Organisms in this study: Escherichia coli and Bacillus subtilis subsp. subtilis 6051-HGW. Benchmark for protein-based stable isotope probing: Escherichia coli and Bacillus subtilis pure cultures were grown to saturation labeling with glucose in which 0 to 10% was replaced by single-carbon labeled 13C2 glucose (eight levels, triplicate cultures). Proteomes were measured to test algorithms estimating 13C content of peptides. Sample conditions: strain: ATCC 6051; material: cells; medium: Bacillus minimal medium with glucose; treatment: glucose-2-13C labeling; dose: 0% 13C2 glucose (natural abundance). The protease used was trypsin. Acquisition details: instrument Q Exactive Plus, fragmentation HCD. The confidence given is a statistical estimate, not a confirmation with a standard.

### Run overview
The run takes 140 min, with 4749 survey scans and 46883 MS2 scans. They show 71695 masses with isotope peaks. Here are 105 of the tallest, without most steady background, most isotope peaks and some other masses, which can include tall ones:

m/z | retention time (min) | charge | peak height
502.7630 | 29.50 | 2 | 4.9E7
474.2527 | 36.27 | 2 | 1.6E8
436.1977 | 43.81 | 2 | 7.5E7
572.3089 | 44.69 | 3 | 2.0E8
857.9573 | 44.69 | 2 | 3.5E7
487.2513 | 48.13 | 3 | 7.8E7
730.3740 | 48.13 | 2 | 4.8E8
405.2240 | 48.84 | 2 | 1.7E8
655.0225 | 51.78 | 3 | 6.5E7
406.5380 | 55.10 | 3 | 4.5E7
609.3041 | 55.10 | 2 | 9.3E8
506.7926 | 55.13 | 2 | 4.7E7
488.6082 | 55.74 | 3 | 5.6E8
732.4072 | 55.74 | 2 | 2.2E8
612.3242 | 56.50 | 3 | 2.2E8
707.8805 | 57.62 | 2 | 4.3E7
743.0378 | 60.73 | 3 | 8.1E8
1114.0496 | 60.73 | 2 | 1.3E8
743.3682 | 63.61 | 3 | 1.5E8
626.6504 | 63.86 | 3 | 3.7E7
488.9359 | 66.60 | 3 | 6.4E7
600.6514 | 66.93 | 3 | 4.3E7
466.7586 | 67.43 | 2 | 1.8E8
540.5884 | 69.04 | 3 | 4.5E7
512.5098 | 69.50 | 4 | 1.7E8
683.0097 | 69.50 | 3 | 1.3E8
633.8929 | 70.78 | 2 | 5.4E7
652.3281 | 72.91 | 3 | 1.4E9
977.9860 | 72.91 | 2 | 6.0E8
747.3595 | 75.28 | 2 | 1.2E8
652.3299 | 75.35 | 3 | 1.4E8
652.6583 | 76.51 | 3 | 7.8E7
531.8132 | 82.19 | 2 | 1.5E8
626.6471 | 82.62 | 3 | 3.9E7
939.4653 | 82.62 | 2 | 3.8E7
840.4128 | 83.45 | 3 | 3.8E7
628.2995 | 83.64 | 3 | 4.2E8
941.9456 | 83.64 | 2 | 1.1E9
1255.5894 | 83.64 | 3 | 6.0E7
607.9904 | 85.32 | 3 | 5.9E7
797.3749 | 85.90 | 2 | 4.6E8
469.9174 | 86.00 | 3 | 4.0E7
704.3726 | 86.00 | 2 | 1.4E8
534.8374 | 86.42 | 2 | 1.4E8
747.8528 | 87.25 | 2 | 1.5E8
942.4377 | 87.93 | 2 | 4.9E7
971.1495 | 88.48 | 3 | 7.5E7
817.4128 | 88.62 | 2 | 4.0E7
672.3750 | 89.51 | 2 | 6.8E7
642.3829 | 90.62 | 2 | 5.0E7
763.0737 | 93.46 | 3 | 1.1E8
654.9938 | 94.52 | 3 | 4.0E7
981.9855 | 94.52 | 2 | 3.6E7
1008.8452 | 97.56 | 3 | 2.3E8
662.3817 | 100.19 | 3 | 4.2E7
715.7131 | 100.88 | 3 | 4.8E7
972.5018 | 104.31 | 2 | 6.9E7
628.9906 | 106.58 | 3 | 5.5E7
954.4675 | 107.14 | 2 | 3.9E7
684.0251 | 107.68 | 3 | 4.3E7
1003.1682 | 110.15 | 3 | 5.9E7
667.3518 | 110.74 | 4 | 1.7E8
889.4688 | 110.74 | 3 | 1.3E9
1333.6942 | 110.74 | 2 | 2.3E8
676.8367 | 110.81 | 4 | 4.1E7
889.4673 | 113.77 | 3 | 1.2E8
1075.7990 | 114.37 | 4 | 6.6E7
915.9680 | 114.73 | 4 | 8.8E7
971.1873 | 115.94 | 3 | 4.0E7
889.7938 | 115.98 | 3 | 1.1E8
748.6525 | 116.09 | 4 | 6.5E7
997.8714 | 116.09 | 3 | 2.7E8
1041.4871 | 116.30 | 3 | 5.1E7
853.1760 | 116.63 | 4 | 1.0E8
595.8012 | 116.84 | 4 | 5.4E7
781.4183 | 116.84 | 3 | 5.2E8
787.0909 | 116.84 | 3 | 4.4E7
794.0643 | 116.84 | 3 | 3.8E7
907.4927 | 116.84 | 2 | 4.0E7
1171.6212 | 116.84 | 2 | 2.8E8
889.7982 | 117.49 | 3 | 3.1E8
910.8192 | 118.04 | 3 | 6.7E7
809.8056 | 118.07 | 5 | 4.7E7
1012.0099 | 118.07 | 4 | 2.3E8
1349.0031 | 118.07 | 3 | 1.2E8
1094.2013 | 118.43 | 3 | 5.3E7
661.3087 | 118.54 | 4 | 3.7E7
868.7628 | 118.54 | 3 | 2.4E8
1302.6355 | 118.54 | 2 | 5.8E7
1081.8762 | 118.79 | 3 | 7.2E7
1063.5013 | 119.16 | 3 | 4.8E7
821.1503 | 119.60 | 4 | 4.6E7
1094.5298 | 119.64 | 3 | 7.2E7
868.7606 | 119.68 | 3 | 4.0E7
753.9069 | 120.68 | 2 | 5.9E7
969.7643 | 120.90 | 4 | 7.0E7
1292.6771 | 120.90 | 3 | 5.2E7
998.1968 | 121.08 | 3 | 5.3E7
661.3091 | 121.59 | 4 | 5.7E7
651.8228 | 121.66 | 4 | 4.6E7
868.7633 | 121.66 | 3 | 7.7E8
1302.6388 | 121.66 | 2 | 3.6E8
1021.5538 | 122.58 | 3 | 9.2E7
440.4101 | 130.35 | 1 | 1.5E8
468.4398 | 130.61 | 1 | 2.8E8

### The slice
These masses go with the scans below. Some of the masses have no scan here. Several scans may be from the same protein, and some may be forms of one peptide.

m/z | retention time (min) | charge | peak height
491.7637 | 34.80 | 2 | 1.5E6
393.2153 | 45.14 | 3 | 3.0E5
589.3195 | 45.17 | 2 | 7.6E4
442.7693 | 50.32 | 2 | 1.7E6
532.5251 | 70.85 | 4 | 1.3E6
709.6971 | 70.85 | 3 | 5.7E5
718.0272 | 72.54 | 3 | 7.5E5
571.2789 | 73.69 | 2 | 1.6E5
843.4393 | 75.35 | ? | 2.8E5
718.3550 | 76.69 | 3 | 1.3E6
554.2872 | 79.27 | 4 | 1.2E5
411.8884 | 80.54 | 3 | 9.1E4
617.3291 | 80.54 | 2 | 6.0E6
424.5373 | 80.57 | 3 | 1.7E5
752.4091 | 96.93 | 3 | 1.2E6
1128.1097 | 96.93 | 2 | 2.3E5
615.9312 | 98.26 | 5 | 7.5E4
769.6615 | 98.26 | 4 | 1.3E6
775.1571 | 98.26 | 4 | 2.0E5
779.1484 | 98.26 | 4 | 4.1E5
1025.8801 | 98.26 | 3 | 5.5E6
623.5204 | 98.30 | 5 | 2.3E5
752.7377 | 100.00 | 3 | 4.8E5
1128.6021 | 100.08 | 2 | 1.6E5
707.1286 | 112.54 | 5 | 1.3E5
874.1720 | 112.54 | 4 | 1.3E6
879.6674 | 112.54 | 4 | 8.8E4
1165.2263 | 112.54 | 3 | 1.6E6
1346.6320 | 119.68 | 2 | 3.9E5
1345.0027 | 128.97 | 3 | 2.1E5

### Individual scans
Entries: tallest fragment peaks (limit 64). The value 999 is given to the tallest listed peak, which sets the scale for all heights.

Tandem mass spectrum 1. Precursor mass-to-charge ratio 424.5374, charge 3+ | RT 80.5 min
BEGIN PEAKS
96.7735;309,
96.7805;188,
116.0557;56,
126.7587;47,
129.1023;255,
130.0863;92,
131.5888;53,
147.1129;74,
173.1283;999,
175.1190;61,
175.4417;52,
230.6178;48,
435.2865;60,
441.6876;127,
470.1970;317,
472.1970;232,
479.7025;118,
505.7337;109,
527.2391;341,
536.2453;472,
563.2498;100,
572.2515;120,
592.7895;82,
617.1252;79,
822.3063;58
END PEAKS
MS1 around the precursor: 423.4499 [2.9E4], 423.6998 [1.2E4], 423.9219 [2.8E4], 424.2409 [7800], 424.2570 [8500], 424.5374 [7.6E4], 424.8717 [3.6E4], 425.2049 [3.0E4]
Peak identities: {"173.1283": "a2", "536.2453": "y10^2", "527.2391": "y10-18^2", "129.1023": "y1-18", "479.7025": "y9^2", "130.0863": "y1-17", "592.7895": "y11^2", "147.1129": "y1"}
Top hit: SLLGNMVEGVSK with a calcium ion in place of two protons (+37.947 Da); the site is not settled
P(correct): 40%
Next best: other - 60%
Protein: Large ribosomal subunit protein uL6 (rplF, P46898), if the peptide is right

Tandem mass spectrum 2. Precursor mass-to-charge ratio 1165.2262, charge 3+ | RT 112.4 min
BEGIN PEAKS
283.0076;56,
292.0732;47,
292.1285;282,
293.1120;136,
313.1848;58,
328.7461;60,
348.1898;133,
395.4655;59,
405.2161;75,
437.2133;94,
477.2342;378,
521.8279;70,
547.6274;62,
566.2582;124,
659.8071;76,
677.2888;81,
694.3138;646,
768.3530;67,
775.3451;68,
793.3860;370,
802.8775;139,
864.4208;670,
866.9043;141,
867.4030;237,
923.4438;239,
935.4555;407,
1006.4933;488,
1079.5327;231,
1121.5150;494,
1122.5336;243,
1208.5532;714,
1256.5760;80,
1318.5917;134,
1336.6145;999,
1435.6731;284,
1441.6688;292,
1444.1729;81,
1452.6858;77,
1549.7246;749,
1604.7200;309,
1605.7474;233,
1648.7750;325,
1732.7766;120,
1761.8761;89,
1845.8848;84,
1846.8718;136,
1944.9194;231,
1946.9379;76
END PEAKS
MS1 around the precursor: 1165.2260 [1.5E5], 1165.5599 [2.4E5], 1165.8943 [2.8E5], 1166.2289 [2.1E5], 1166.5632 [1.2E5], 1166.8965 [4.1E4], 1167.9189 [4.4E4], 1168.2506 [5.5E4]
Peak identities: {"1336.6145": "y12", "1549.7246": "y14", "1208.5532": "y11", "864.4208": "y7", "694.3138": "y5", "1121.5150": "y10", "1006.4933": "y9", "935.4555": "y8", "477.2342": "b4", "793.3860": "y6", "1648.7750": "y15", "1604.7200": "b13", "1441.6688": "b12", "1435.6731": "y13", "292.1285": "int. YQ", "923.4438": "b15^2", "867.4030": "b14^2 M+1", "1944.9194": "b16", "1079.5327": "b18^2", "866.9043": "b14^2", "802.8775": "b13^2", "293.1120": "int. YE", "1318.5917": "y12-18", "348.1898": "b3", "566.2582": "y4", "1732.7766": "b14", "437.2133": "y3", "1761.8761": "y16", "1845.8848": "b15", "1444.1729": "y25-17^2", "677.2888": "y5-17", "1452.6858": "y25^2", "659.8071": "y12-18^2", "405.2161": "int. YQI", "313.1848": "int. VNV"}
Top hit: LAYEINDFRDGFYQIVNVQSDAAAVQEFDR
P(correct): 99%
Protein: Small ribosomal subunit protein bS6 (rpsF, P21468)

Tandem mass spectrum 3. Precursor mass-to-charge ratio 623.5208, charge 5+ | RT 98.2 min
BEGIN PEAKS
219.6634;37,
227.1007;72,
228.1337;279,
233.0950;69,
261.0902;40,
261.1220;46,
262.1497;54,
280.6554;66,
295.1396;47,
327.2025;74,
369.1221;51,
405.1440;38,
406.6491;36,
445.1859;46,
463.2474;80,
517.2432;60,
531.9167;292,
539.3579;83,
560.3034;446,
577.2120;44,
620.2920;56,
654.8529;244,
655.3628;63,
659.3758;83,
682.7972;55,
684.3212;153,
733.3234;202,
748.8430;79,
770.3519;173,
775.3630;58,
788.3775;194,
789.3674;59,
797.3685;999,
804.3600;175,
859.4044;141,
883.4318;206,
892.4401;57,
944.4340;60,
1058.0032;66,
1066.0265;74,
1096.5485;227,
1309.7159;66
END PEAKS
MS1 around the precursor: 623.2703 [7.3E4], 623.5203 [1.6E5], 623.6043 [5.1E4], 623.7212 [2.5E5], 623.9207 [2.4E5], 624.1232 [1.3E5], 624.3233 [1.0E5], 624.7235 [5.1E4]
Peak identities: {"797.3685": "y14^2", "560.3034": "y5", "228.1337": "int. LN", "654.8529": "b12^2", "684.3212": "y12^2", "539.3579": "b5", "659.3758": "y6", "463.2474": "y4", "748.8430": "y13^2", "327.2025": "int. VLN", "1066.0265": "y19^2", "227.1007": "int. PE", "280.6554": "y5^2", "445.1859": "int. GYSH"}
Top hit: LVLNVGYSHPVEIVPEEGIEIEVPSQTK plus a calcium ion in place of two protons (+37.947 Da), site not determined
P(correct): 40%
Next best: other - 60%
Protein: Large ribosomal subunit protein uL6 (rplF, P46898), if the peptide is right

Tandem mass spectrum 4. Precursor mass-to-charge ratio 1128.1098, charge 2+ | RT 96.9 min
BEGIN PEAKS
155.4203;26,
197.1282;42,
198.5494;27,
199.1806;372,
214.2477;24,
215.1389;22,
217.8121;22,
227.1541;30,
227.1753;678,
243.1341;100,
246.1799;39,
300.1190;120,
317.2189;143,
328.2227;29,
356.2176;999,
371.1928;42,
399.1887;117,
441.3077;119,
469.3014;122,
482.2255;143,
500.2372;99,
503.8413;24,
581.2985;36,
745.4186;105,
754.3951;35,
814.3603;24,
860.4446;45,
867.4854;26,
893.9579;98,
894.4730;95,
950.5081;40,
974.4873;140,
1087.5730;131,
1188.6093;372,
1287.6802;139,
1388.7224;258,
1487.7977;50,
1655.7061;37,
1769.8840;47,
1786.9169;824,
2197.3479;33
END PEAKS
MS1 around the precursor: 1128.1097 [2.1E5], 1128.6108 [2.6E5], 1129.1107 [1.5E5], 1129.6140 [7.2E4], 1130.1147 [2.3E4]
Peak identities: {"356.2176": "b3", "1786.9169": "y17", "227.1753": "b2", "199.1806": "a2", "1188.6093": "y11", "1388.7224": "y13", "317.2189": "y3", "974.4873": "y9", "1287.6802": "y12", "1087.5730": "y10", "469.3014": "b4", "300.1190": "int. PSD", "441.3077": "a4", "399.1887": "int. PSDV", "745.4186": "y7", "243.1341": "int. LE", "500.2372": "int. PSDVT", "893.9579": "y17^2", "1487.7977": "y14", "1769.8840": "y17-17", "860.4446": "y8", "197.1282": "int. TL-18", "950.5081": "y18^2", "246.1799": "y2", "328.2227": "a3", "867.4854": "b8", "215.1389": "int. TL"}
Top hit: LLEIPSDVTVTLNDNNTVAVK
P(correct): 99%
Protein: Large ribosomal subunit protein uL6 (rplF, P46898)

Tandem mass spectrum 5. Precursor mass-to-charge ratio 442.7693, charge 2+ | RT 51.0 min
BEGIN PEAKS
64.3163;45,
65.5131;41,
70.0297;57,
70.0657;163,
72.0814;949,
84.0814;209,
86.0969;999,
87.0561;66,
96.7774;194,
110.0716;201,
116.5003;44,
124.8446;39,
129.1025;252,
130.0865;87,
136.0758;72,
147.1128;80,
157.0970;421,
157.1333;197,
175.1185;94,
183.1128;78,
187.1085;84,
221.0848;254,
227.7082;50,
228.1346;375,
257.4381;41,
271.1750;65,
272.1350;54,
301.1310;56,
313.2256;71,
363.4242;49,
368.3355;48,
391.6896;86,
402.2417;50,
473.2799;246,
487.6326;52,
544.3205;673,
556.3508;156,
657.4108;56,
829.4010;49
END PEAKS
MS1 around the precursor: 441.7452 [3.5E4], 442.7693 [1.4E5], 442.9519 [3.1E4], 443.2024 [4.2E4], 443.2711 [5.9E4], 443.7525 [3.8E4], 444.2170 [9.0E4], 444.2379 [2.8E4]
Peak identities: {"86.0969": "immonium L/I", "72.0814": "immonium V", "544.3205": "y5", "157.0970": "b2", "228.1346": "b3", "129.1025": "a2", "473.2799": "y4", "175.1185": "y1", "87.0561": "immonium N", "271.1750": "y2-17", "657.4108": "y6", "402.2417": "y3"}
Top hit: VGAIAANIR
P(correct): 99%
Protein: Large ribosomal subunit protein uL6 (rplF, P46898)

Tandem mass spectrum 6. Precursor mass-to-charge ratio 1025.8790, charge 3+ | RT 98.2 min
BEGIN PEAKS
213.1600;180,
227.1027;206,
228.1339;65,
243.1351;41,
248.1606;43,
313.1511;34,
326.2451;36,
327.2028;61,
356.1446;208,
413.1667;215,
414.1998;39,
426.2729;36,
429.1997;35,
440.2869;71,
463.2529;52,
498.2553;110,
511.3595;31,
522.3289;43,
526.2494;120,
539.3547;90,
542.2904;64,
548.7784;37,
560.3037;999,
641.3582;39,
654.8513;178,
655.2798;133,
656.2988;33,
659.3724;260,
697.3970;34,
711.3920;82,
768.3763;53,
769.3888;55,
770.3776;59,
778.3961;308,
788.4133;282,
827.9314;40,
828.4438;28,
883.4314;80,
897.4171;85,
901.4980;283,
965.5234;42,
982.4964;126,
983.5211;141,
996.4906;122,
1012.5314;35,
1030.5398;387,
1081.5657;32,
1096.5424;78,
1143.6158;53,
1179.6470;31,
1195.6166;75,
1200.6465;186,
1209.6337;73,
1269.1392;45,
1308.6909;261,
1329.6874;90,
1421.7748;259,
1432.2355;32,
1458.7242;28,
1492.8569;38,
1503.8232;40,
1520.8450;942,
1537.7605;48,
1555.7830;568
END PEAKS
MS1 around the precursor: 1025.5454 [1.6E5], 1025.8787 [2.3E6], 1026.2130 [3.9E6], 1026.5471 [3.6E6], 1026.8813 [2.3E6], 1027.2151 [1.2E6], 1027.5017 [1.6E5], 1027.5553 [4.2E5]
Peak identities: {"560.3037": "y5", "1520.8450": "b14", "1555.7830": "y14", "1030.5398": "y9", "778.3961": "y14^2", "901.4980": "y8", "788.4133": "y7", "1308.6909": "b12", "659.3724": "y6", "1421.7748": "b13", "413.1667": "int. PEEG", "356.1446": "int. PEE", "227.1027": "int. PE", "1200.6465": "y11", "213.1600": "b2", "654.8513": "b12^2", "983.5211": "b9", "526.2494": "int. PEEGI", "539.3547": "b5", "1329.6874": "y12", "711.3920": "b13^2", "440.2869": "b4", "228.1339": "int. LN", "542.2904": "y5-18", "327.2028": "int. VLN", "769.3888": "y14-18^2", "1143.6158": "y10", "463.2529": "y4", "1537.7605": "y14-18", "1269.1392": "y23^2", "248.1606": "y2", "522.3289": "b5-17", "965.5234": "b9-18", "243.1351": "int. EI", "1503.8232": "b14-17", "827.9314": "y15^2", "414.1998": "int. PSQT", "641.3582": "y6-18", "1492.8569": "a14", "326.2451": "b3", "426.2729": "int. VLNV", "429.1997": "int. EEGI", "1012.5314": "y9-18", "313.1511": "int. PSQ", "1432.2355": "y26^2", "511.3595": "a5", "1179.6470": "b11", "1458.7242": "y13"}
Top hit: LVLNVGYSHPVEIVPEEGIEIEVPSQTK
P(correct): 99%
Protein: Large ribosomal subunit protein uL6 (rplF, P46898)

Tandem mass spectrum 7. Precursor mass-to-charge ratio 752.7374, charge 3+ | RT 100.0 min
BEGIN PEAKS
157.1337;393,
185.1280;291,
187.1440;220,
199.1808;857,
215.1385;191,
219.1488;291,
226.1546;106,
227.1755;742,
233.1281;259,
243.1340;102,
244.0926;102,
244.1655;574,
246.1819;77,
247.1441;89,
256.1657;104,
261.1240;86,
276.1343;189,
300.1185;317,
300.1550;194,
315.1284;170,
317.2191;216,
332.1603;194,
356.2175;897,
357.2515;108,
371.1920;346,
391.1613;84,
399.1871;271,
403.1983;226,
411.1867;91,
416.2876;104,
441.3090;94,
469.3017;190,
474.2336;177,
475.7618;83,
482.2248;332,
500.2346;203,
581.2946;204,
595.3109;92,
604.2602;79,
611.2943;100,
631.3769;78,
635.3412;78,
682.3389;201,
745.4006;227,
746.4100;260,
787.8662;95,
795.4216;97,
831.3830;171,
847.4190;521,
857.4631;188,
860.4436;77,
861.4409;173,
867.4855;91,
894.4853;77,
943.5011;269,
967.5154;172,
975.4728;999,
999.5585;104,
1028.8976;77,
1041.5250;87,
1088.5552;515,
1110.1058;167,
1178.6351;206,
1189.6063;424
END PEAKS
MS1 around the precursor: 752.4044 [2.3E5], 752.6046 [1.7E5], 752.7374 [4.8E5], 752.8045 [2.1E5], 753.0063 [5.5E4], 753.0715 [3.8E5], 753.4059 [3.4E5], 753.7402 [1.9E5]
Compared with scan 4, the neutral mass is about 0.99 Da heavier. The peaks in common include that scan's b2, b3, b4, b8, y2 and y3. Moved by the same mass: that scan's y7 to 746.4100, y8 to 861.4409, y9 to 975.4728, y10 to 1088.5552, y11 to 1189.6063.
Peak identities: {"975.4728": "y9", "356.2175": "b3", "199.1808": "a2", "227.1755": "b2", "1088.5552": "y10", "1189.6063": "y11", "300.1185": "int. PSD", "399.1871": "int. PSDV", "746.4100": "y7", "317.2191": "y3", "500.2346": "int. PSDVT", "469.3017": "b4", "861.4409": "y8", "416.2876": "y4", "441.3090": "a4", "595.3109": "y11^2", "867.4855": "b8", "631.3769": "y6", "246.1819": "y2"}
Top hit: LLEIPSDVTVTLNDN(+0.98)NTVAVK
P(correct): 90%
Next best: LLEIPSDVTVTLNDNN(+0.98)TVAVK - 5%; LLEIPSDVTVTLN(+0.98)DNNTVAVK - 5%
Protein: Large ribosomal subunit protein uL6 (rplF, P46898)

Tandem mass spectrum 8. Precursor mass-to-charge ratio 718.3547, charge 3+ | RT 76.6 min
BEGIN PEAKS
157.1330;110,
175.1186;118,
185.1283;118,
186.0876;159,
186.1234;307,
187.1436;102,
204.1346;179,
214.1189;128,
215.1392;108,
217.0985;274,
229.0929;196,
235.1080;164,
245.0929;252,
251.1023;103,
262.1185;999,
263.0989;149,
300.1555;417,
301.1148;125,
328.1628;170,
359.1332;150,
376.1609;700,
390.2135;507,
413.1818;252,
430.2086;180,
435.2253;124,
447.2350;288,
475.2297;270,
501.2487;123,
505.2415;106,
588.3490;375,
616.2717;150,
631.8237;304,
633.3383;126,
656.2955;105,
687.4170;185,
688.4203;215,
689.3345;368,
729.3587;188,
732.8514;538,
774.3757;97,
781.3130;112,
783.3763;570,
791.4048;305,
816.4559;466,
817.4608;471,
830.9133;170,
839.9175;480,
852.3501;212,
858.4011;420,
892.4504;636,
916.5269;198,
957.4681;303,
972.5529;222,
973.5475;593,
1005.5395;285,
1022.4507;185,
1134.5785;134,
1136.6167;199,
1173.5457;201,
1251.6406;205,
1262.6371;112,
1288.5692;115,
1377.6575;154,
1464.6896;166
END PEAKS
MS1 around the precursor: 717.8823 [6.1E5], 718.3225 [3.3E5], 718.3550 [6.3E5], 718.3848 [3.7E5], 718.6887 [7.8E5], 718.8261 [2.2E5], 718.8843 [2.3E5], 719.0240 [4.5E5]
Peak identities: {"262.1185": "b2", "376.1609": "b3", "892.4504": "y8", "783.3763": "y15^2", "732.8514": "y14^2", "390.2135": "y3", "839.9175": "y16^2", "689.3345": "y13^2", "186.1234": "y2-18", "791.4048": "y7", "631.8237": "y12^2", "447.2350": "a4", "1005.5395": "y9", "475.2297": "b4", "245.0929": "b2-17", "229.0929": "int. NN", "430.2086": "int. KDW", "204.1346": "y2", "830.9133": "y16-18^2", "328.1628": "int. NNV", "1464.6896": "y14", "1377.6575": "y13", "359.1332": "b3-17", "1134.5785": "y10", "214.1189": "int. NV", "633.3383": "y5", "1262.6371": "y12", "215.1392": "int. LT", "505.2415": "y4", "187.1436": "int. LT-28", "774.3757": "y7-17"}
Top hit: FNNVLTSN(+0.98)GAEITGTKDWGK
P(correct): 99%
Protein: Small ribosomal subunit protein bS6 (rpsF, P21468)

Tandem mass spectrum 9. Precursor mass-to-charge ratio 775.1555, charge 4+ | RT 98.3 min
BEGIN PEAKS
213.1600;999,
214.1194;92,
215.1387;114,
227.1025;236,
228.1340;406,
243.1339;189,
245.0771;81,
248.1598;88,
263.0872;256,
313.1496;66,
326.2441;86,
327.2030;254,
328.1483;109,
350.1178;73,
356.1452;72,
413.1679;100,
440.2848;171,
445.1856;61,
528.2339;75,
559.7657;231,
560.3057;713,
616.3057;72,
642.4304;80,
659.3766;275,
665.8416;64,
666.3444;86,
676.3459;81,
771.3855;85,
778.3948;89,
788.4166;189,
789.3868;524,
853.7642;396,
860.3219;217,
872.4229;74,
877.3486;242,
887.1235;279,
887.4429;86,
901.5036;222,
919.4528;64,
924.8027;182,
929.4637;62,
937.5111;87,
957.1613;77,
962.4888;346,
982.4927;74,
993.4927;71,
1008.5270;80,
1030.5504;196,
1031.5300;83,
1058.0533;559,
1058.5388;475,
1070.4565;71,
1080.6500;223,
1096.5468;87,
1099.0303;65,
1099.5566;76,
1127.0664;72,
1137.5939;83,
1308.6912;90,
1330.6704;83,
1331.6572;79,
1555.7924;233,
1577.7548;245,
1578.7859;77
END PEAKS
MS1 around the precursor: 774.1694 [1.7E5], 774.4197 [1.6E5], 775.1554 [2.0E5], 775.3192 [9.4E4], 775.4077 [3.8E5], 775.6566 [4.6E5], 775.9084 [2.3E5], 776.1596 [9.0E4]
Peak identities: {"213.1600": "b2", "560.3057": "y5", "1058.0533": "y19^2", "228.1340": "int. LN", "853.7642": "y23^3", "962.4888": "y26^3", "659.3766": "y6", "327.2030": "int. VLN", "227.1025": "int. PE", "1555.7924": "y14", "901.5036": "y8", "1030.5504": "y9", "243.1339": "int. IE", "788.4166": "y7", "924.8027": "y25^3", "440.2848": "b4", "215.1387": "int. IE-28", "413.1679": "int. PEEG", "214.1194": "int. NV", "778.3948": "y14^2", "248.1598": "y2", "666.3444": "b12^2 M+1", "326.2441": "b3", "771.3855": "y7-17", "1330.6704": "b12", "356.1452": "int. PEE", "313.1496": "int. PSQ", "665.8416": "b12^2", "445.1856": "int. GYSH"}
Top hit: LVLNVGYSHPVEIVPEEGIEIEVPSQTK plus a sodium ion in place of a proton (+21.982 Da), site not determined
P(correct): 40%
Next best: other - 60%
Protein: Large ribosomal subunit protein uL6 (rplF, P46898), if the peptide is right

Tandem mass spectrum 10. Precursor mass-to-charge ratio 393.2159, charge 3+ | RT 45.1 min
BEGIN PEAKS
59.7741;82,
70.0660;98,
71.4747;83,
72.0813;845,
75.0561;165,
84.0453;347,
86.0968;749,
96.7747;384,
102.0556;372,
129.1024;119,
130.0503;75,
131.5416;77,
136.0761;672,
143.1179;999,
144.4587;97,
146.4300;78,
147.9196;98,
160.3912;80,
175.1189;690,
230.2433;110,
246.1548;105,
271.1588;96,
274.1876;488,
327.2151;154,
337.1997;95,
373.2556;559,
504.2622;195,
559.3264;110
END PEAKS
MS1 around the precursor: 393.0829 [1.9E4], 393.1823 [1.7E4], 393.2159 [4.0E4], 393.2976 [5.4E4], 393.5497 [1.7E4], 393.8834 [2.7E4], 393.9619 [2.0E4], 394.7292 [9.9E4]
Peak identities: {"143.1179": "a2", "72.0813": "immonium V", "86.0968": "immonium L/I", "175.1189": "y1", "136.0761": "immonium Y", "373.2556": "y3", "274.1876": "y2", "102.0556": "immonium E", "84.0453": "immonium E-18", "504.2622": "y8^2", "327.2151": "b3", "559.3264": "y5", "271.1588": "y5-18^2"}
Top hit: GIRYEGEVVR
P(correct): 99%
Protein: Large ribosomal subunit protein uL6 (rplF, P46898)

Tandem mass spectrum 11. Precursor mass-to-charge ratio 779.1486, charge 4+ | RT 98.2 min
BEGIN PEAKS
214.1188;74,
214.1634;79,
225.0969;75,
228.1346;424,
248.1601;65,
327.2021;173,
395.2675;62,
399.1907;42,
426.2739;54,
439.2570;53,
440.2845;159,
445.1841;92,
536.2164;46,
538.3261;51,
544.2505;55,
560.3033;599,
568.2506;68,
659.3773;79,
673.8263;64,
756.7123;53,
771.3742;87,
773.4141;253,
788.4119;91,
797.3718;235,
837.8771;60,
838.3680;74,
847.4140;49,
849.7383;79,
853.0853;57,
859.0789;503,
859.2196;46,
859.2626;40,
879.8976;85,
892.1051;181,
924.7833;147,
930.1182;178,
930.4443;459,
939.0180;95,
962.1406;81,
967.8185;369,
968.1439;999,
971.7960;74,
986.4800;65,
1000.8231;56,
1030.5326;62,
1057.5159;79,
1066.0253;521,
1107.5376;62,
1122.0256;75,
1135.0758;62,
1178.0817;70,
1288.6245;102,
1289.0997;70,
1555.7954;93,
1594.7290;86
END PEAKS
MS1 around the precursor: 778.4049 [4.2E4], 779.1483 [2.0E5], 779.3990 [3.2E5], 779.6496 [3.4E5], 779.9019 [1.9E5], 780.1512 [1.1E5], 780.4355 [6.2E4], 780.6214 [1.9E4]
Relative to scan 6, the neutral mass is about 37.95 Da heavier. The peaks in common include that scan's b4, y2, y5, y6, y7, y9 and y14. Moved by the same mass, divided by the ion's charge: scan 6's b12^2 to 673.8263.
Peak identities: {"560.3033": "y5", "1066.0253": "y19^2", "859.0789": "y23^3", "930.4443": "y25^3 M+1", "228.1346": "int. LN", "967.8185": "y26^3", "892.1051": "y24^3", "930.1182": "y25^3", "327.2021": "int. VLN", "440.2845": "b4", "1555.7954": "y14", "445.1841": "int. GYSH", "788.4119": "y7", "771.3742": "y7-17", "659.3773": "y6", "1057.5159": "y19-17^2", "225.0969": "int. SH", "214.1188": "int. NV", "1178.0817": "y21^2", "248.1601": "y2", "673.8263": "b12^2", "1030.5326": "y9", "1000.8231": "y27^3", "426.2739": "int. VLNV", "439.2570": "int. IVPE", "756.7123": "y20^3"}
Top hit: LVLNVGYSHPVEIVPEEGIEIEVPSQTK plus a calcium ion in place of two protons (+37.947 Da), site not determined
P(correct): 90%
Protein: Large ribosomal subunit protein uL6 (rplF, P46898)

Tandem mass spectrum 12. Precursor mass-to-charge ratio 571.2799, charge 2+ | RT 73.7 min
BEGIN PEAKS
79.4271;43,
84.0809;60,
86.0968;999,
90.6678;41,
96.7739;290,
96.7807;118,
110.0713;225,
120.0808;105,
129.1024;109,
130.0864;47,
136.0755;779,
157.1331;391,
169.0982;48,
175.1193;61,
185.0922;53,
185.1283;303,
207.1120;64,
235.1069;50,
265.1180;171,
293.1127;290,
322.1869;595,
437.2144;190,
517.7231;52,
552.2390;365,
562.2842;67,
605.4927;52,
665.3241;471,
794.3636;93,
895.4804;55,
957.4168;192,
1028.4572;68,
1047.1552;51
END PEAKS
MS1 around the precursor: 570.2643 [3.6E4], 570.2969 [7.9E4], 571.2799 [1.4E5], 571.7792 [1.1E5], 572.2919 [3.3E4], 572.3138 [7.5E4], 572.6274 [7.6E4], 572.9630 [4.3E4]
Peak identities: {"86.0968": "immonium L/I", "136.0755": "immonium Y", "322.1869": "y2", "665.3241": "y5", "157.1331": "a2", "552.2390": "y4", "185.1283": "b2", "293.1127": "int. YE", "957.4168": "y7", "437.2144": "y3", "265.1180": "int. YE-28", "120.0808": "immonium F", "794.3636": "y6", "1028.4572": "y8", "207.1120": "int. AY-28", "175.1193": "y1", "235.1069": "int. AY"}
Top hit: LAYEIN(+0.98)DFR
P(correct): 99%
Protein: Small ribosomal subunit protein bS6 (rpsF, P21468)

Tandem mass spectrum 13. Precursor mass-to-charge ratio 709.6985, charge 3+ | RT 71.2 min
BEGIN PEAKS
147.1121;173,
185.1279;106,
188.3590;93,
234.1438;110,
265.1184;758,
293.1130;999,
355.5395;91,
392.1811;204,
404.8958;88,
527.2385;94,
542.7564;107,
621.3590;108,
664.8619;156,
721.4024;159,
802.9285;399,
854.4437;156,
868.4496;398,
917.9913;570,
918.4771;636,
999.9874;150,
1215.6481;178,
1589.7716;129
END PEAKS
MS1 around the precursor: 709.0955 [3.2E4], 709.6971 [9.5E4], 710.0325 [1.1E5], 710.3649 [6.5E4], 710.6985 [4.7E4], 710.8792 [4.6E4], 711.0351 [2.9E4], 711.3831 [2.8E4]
Peak identities: {"293.1130": "b2", "265.1184": "a2", "917.9913": "y15^2", "802.9285": "y13^2", "868.4496": "y14^2", "392.1811": "b3", "1215.6481": "y10", "147.1121": "y1", "721.4024": "y12^2", "664.8619": "y11^2"}
Top hit: YEVMYIIRPNIDEESKK
P(correct): 90%
Protein: Small ribosomal subunit protein bS6 (rpsF, P21468)

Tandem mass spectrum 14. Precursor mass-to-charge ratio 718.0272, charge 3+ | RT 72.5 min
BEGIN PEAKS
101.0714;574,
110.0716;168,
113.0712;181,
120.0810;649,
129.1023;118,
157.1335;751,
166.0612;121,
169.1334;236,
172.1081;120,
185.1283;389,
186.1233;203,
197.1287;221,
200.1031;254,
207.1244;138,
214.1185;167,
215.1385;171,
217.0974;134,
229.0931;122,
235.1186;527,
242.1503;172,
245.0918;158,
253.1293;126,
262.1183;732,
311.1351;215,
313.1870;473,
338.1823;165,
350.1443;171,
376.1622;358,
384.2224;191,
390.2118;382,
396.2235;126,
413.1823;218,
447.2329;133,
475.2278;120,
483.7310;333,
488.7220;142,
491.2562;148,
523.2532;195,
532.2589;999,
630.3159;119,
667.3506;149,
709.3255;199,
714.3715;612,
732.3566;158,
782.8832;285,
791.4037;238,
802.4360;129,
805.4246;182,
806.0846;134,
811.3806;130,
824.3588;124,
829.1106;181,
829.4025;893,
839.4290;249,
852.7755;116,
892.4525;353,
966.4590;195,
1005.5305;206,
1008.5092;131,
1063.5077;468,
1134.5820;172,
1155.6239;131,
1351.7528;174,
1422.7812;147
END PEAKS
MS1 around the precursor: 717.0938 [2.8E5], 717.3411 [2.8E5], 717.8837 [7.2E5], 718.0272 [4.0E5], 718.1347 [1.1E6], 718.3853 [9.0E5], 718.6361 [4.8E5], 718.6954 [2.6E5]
Against scan 8, the neutral mass is about 0.98 Da lighter. Recurring here: scan 8's b2, b3, b4, y3, y7, y8, y9 and y10. Shifted by that mass, divided by the ion's charge: scan 8's y14^2 to 732.3566, y15^2 to 782.8832, y16^2 to 839.4290.
Peak identities: {"262.1183": "b2", "120.0810": "immonium F", "390.2118": "y3", "376.1622": "b3", "892.4525": "y8", "782.8832": "y15^2", "839.4290": "y16^2", "791.4037": "y7", "1005.5305": "y9", "186.1233": "y2-18", "966.4590": "b18-17^2", "1134.5820": "y10", "732.3566": "y14^2", "245.0918": "b2-17", "447.2329": "a4", "475.2278": "b4", "129.1023": "y1-18"}
Top hit: FNNVLTSNGAEITGTKDWGK
P(correct): 99%
Protein: Small ribosomal subunit protein bS6 (rpsF, P21468)

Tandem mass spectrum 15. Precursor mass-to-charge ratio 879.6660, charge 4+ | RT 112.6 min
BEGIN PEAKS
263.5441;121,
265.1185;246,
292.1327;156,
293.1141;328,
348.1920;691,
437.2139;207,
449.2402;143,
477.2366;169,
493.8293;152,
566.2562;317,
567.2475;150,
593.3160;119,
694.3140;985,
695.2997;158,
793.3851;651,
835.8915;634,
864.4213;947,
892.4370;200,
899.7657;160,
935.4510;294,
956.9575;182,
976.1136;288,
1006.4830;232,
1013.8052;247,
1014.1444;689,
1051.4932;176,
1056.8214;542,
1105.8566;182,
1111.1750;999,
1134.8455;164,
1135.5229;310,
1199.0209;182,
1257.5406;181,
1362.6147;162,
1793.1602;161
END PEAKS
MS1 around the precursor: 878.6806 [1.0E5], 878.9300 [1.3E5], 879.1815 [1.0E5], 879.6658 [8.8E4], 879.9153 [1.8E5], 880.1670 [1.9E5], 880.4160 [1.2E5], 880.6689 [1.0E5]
Relative to scan 2, the neutral mass is about 21.98 Da heavier. Recurring here: scan 2's b4, y3, y4, y5, y6, y7, y8 and y9.
Peak identities: {"1111.1750": "y28^3", "694.3140": "y5", "864.4213": "y7", "348.1920": "b3", "1014.1444": "y26^3 M+1", "793.3851": "y6", "835.8915": "y15^2", "1056.8214": "y27^3", "293.1141": "int. YE", "566.2562": "y4", "935.4510": "y8", "976.1136": "y25^3", "1013.8052": "y26^3", "265.1185": "int. YE-28", "1006.4830": "y9", "437.2139": "y3", "892.4370": "y16^2", "477.2366": "b4", "1134.8455": "y29^3", "899.7657": "y23^3", "449.2402": "a4"}
Top hit: LAYEINDFRDGFYQIVNVQSDAAAVQEFDR, carrying a sodium ion in place of a proton (+21.982 Da) at an undetermined site
P(correct): 90%
Protein: Small ribosomal subunit protein bS6 (rpsF, P21468)

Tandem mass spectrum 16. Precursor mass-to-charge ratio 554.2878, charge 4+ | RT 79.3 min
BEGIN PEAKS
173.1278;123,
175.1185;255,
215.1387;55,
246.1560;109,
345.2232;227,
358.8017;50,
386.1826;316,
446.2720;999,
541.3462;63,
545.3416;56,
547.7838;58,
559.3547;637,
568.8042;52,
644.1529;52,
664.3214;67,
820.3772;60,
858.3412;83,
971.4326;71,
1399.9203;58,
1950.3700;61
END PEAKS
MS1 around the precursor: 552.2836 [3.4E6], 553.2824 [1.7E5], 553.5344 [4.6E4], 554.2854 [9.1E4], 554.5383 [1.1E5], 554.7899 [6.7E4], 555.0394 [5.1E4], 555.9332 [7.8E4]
Peak identities: {"446.2720": "y4", "559.3547": "y5", "386.1826": "b3", "175.1185": "y1", "345.2232": "y3", "246.1560": "y2", "858.3412": "b7", "971.4326": "b8", "664.3214": "b11^2", "541.3462": "y5-18", "215.1387": "int. LT"}
Top hit: TFHPDMEIKVEDNVLTVAR
P(correct): 99%
Protein: Large ribosomal subunit protein uL6 (rplF, P46898)

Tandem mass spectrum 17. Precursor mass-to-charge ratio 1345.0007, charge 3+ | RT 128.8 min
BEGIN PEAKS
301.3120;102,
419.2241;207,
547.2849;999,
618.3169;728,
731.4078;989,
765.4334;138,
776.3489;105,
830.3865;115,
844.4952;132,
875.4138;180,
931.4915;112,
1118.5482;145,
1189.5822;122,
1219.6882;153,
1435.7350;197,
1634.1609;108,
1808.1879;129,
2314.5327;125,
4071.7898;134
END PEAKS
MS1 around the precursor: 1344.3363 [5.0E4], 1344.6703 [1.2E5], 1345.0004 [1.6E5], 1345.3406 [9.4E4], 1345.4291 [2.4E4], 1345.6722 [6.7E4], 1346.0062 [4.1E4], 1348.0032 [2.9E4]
Peak identities: no ion series assigned
Top hit: unassigned

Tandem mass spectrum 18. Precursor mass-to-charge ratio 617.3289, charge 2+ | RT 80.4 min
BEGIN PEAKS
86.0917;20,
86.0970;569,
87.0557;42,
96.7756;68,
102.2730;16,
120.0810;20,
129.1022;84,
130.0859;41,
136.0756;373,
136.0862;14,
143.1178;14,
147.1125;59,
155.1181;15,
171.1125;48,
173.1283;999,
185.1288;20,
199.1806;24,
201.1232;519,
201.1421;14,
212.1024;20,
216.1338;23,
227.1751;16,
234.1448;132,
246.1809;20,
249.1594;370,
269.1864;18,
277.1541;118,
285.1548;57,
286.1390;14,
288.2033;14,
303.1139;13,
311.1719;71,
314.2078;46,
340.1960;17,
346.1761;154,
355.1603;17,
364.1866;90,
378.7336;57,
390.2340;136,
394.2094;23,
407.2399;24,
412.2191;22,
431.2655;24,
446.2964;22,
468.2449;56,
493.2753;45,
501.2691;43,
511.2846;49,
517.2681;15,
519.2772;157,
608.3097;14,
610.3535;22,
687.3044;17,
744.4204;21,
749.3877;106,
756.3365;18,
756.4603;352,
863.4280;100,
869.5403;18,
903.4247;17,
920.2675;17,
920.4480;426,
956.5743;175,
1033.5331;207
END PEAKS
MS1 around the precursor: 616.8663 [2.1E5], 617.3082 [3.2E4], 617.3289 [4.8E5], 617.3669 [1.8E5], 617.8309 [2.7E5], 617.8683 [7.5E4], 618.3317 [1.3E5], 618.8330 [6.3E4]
Peak identities: {"173.1283": "a2", "86.0970": "immonium L/I", "201.1232": "b2", "920.4480": "y9", "1033.5331": "y10", "519.2772": "y5", "390.2340": "y4", "234.1448": "y2", "749.3877": "y7", "863.4280": "y8", "129.1022": "y1-18", "147.1125": "y1", "285.1548": "int. LGN", "468.2449": "b5-17", "171.1125": "int. LG", "314.2078": "b3", "501.2691": "y5-18", "87.0557": "immonium N", "130.0859": "y1-17", "199.1806": "int. LL-28", "216.1338": "y2-18", "903.4247": "y9-17", "227.1751": "int. LL", "517.2681": "y10^2", "143.1178": "int. LG-28", "286.1390": "int. VEG", "303.1139": "int. GNM"}
Top hit: SLLGNMVEGVSK
P(correct): 99%
Protein: Large ribosomal subunit protein uL6 (rplF, P46898)
Looks chimeric with: LYSLPNVTVVK, 2+, precursor 616.87. Ions: y2 246.1809, b2 277.1541, b3 364.1866, y4 446.2964, y7 756.4603, y8 869.5403, y9 956.5743

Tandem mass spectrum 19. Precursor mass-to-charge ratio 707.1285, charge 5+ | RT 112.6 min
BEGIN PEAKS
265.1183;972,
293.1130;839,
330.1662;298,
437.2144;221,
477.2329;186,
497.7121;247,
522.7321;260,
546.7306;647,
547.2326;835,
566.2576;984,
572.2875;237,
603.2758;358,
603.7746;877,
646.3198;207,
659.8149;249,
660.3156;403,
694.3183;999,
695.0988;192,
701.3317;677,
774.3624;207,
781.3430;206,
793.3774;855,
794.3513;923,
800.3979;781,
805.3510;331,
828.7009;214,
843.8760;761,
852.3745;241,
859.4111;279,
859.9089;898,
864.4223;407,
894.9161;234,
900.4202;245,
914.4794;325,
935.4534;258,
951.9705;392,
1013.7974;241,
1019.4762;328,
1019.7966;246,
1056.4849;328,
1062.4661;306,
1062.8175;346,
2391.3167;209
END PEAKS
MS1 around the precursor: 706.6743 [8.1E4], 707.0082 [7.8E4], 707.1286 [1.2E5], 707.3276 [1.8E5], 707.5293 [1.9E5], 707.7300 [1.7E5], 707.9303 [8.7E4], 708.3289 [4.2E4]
Peak identities: {"694.3183": "y5", "566.2576": "y4", "794.3513": "y14^2", "793.3774": "y6", "843.8760": "y15^2", "864.4223": "y7", "935.4534": "y8", "900.4202": "y16^2", "437.2144": "y3", "477.2329": "b4"}
Top hit: LAYEINDFRDGFYQIVNVQSDAAAVQEFDR plus a calcium ion in place of two protons (+37.947 Da), site not determined
P(correct): 40%
Next best: other - 60%
Protein: Small ribosomal subunit protein bS6 (rpsF, P21468), if the peptide is right

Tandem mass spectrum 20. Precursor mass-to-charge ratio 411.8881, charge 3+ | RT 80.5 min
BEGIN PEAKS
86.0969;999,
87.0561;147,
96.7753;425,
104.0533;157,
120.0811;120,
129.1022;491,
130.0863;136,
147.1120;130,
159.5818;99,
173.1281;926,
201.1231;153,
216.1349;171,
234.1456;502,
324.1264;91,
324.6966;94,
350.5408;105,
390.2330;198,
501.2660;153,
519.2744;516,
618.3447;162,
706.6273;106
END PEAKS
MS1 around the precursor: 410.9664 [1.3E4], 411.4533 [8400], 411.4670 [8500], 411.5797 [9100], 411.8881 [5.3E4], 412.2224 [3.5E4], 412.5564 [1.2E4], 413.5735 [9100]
Same neutral mass as scan 18, at another charge and at about the same time. Recurring here: scan 18's b2, y1, y2, y4 and y5.
Peak identities: {"86.0969": "immonium L/I", "173.1281": "a2", "519.2744": "y5", "234.1456": "y2", "129.1022": "y1-18", "390.2330": "y4", "216.1349": "y2-18", "618.3447": "y6", "104.0533": "immonium M", "201.1231": "b2", "501.2660": "y5-18", "87.0561": "immonium N", "130.0863": "y1-17", "147.1120": "y1"}
Top hit: SLLGNMVEGVSK
P(correct): 99%
Protein: Large ribosomal subunit protein uL6 (rplF, P46898)

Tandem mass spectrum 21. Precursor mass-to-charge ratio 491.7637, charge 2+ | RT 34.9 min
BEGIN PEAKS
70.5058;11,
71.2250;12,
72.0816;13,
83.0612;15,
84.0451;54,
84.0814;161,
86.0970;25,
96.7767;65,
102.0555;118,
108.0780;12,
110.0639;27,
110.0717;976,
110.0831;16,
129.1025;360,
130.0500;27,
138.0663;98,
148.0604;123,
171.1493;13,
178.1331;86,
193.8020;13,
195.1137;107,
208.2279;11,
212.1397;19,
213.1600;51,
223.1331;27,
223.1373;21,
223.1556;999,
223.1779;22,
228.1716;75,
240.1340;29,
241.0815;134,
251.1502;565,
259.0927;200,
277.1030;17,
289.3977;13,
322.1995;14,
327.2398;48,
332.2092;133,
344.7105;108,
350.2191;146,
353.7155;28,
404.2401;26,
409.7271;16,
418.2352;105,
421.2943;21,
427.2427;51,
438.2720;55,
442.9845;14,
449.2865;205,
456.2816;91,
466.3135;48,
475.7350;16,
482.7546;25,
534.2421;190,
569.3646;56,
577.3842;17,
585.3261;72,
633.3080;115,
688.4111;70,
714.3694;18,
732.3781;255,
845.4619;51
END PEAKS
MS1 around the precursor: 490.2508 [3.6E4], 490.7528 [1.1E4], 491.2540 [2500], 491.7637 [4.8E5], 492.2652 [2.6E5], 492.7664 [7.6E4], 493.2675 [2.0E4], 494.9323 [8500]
Peak identities: {"223.1556": "a2", "110.0717": "immonium H", "251.1502": "b2", "732.3781": "y6", "449.2865": "b4", "259.0927": "y2-18", "534.2421": "y4", "84.0814": "immonium K-17", "350.2191": "b3", "332.2092": "b3-18", "148.0604": "y1", "102.0555": "immonium E", "633.3080": "y5", "344.7105": "b6-18^2", "418.2352": "b7^2", "456.2816": "int. VVKE", "228.1716": "int. VK", "688.4111": "b6-18", "84.0451": "immonium E-18", "213.1600": "int. IV", "845.4619": "y7", "327.2398": "int. VVK", "353.7155": "b6^2", "130.0500": "y1-18", "482.7546": "precursor-18^2", "86.0970": "immonium L/I", "421.2943": "a4", "714.3694": "y6-18", "277.1030": "y2", "577.3842": "b5", "409.7271": "b7-17^2", "72.0816": "immonium V"}
Top hit: HIVVKEEE
P(correct): 99%
Protein: Small ribosomal subunit protein bS6 (rpsF, P21468)

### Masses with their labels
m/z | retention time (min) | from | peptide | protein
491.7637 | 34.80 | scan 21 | HIVVKEEE | rpsF
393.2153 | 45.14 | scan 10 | GIRYEGEVVR | rplF
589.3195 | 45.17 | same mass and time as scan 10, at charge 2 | GIRYEGEVVR | rplF
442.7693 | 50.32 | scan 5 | VGAIAANIR | rplF
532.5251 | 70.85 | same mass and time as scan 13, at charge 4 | YEVMYIIRPNIDEESKK | rpsF
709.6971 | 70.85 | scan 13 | YEVMYIIRPNIDEESKK | rpsF
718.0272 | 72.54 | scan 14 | FNNVLTSNGAEITGTKDWGK | rpsF
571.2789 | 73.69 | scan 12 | LAYEIN(+0.98)DFR | rpsF
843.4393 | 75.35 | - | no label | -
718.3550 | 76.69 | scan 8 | FNNVLTSN(+0.98)GAEITGTKDWGK | rpsF
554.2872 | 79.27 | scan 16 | TFHPDMEIKVEDNVLTVAR | rplF
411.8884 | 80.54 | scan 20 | SLLGNMVEGVSK | rplF
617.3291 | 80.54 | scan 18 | SLLGNMVEGVSK | rplF
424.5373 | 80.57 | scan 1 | SLLGNMVEGVSK + a calcium ion in place of two protons (+37.947 Da) (site open) (only a guess) | rplF, if the peptide is right
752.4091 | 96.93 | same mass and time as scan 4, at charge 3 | LLEIPSDVTVTLNDNNTVAVK | rplF
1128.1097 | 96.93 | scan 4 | LLEIPSDVTVTLNDNNTVAVK | rplF
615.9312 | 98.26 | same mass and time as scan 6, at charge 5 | LVLNVGYSHPVEIVPEEGIEIEVPSQTK | rplF
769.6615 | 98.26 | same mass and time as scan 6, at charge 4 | LVLNVGYSHPVEIVPEEGIEIEVPSQTK | rplF
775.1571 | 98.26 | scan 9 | LVLNVGYSHPVEIVPEEGIEIEVPSQTK with a sodium ion in place of a proton (+21.982 Da); the site is not settled (only a guess) | rplF, if the peptide is right
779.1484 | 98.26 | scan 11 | LVLNVGYSHPVEIVPEEGIEIEVPSQTK, carrying a calcium ion in place of two protons (+37.947 Da) at an undetermined site | rplF
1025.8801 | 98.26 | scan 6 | LVLNVGYSHPVEIVPEEGIEIEVPSQTK | rplF
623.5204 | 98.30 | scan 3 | LVLNVGYSHPVEIVPEEGIEIEVPSQTK + a calcium ion in place of two protons (+37.947 Da) (site open) (only a guess) | rplF, if the peptide is right
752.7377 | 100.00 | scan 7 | LLEIPSDVTVTLNDN(+0.98)NTVAVK (site uncertain) | rplF
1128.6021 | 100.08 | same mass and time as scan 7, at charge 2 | LLEIPSDVTVTLNDN(+0.98)NTVAVK (site uncertain) | rplF
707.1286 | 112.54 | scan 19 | LAYEINDFRDGFYQIVNVQSDAAAVQEFDR + a calcium ion in place of two protons (+37.947 Da) (site open) (only a guess) | rpsF, if the peptide is right
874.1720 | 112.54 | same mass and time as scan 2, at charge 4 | LAYEINDFRDGFYQIVNVQSDAAAVQEFDR | rpsF
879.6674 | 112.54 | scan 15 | LAYEINDFRDGFYQIVNVQSDAAAVQEFDR with a sodium ion in place of a proton (+21.982 Da); the site is not settled | rpsF
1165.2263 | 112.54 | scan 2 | LAYEINDFRDGFYQIVNVQSDAAAVQEFDR | rpsF
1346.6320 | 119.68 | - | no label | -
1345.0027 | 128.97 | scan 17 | no label | -

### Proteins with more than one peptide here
- Scans 2, 8, 12, 13, 14, 15 and 21: 5 peptides of Small ribosomal subunit protein bS6 (rpsF, P21468). These scans cover residues 4-20, 26-45, 48-77 and 88-95 of its 95 residues. Scan 19 may belong here too.
- Scans 4, 5, 6, 7, 10, 11, 16, 18 and 20: 6 peptides of Large ribosomal subunit protein uL6 (rplF, P46898). These scans cover residues 8-28, 37-55, 71-82, 104-131, 142-150 and 162-171 of its 179 residues. Scans 1, 3 and 9 may belong here too.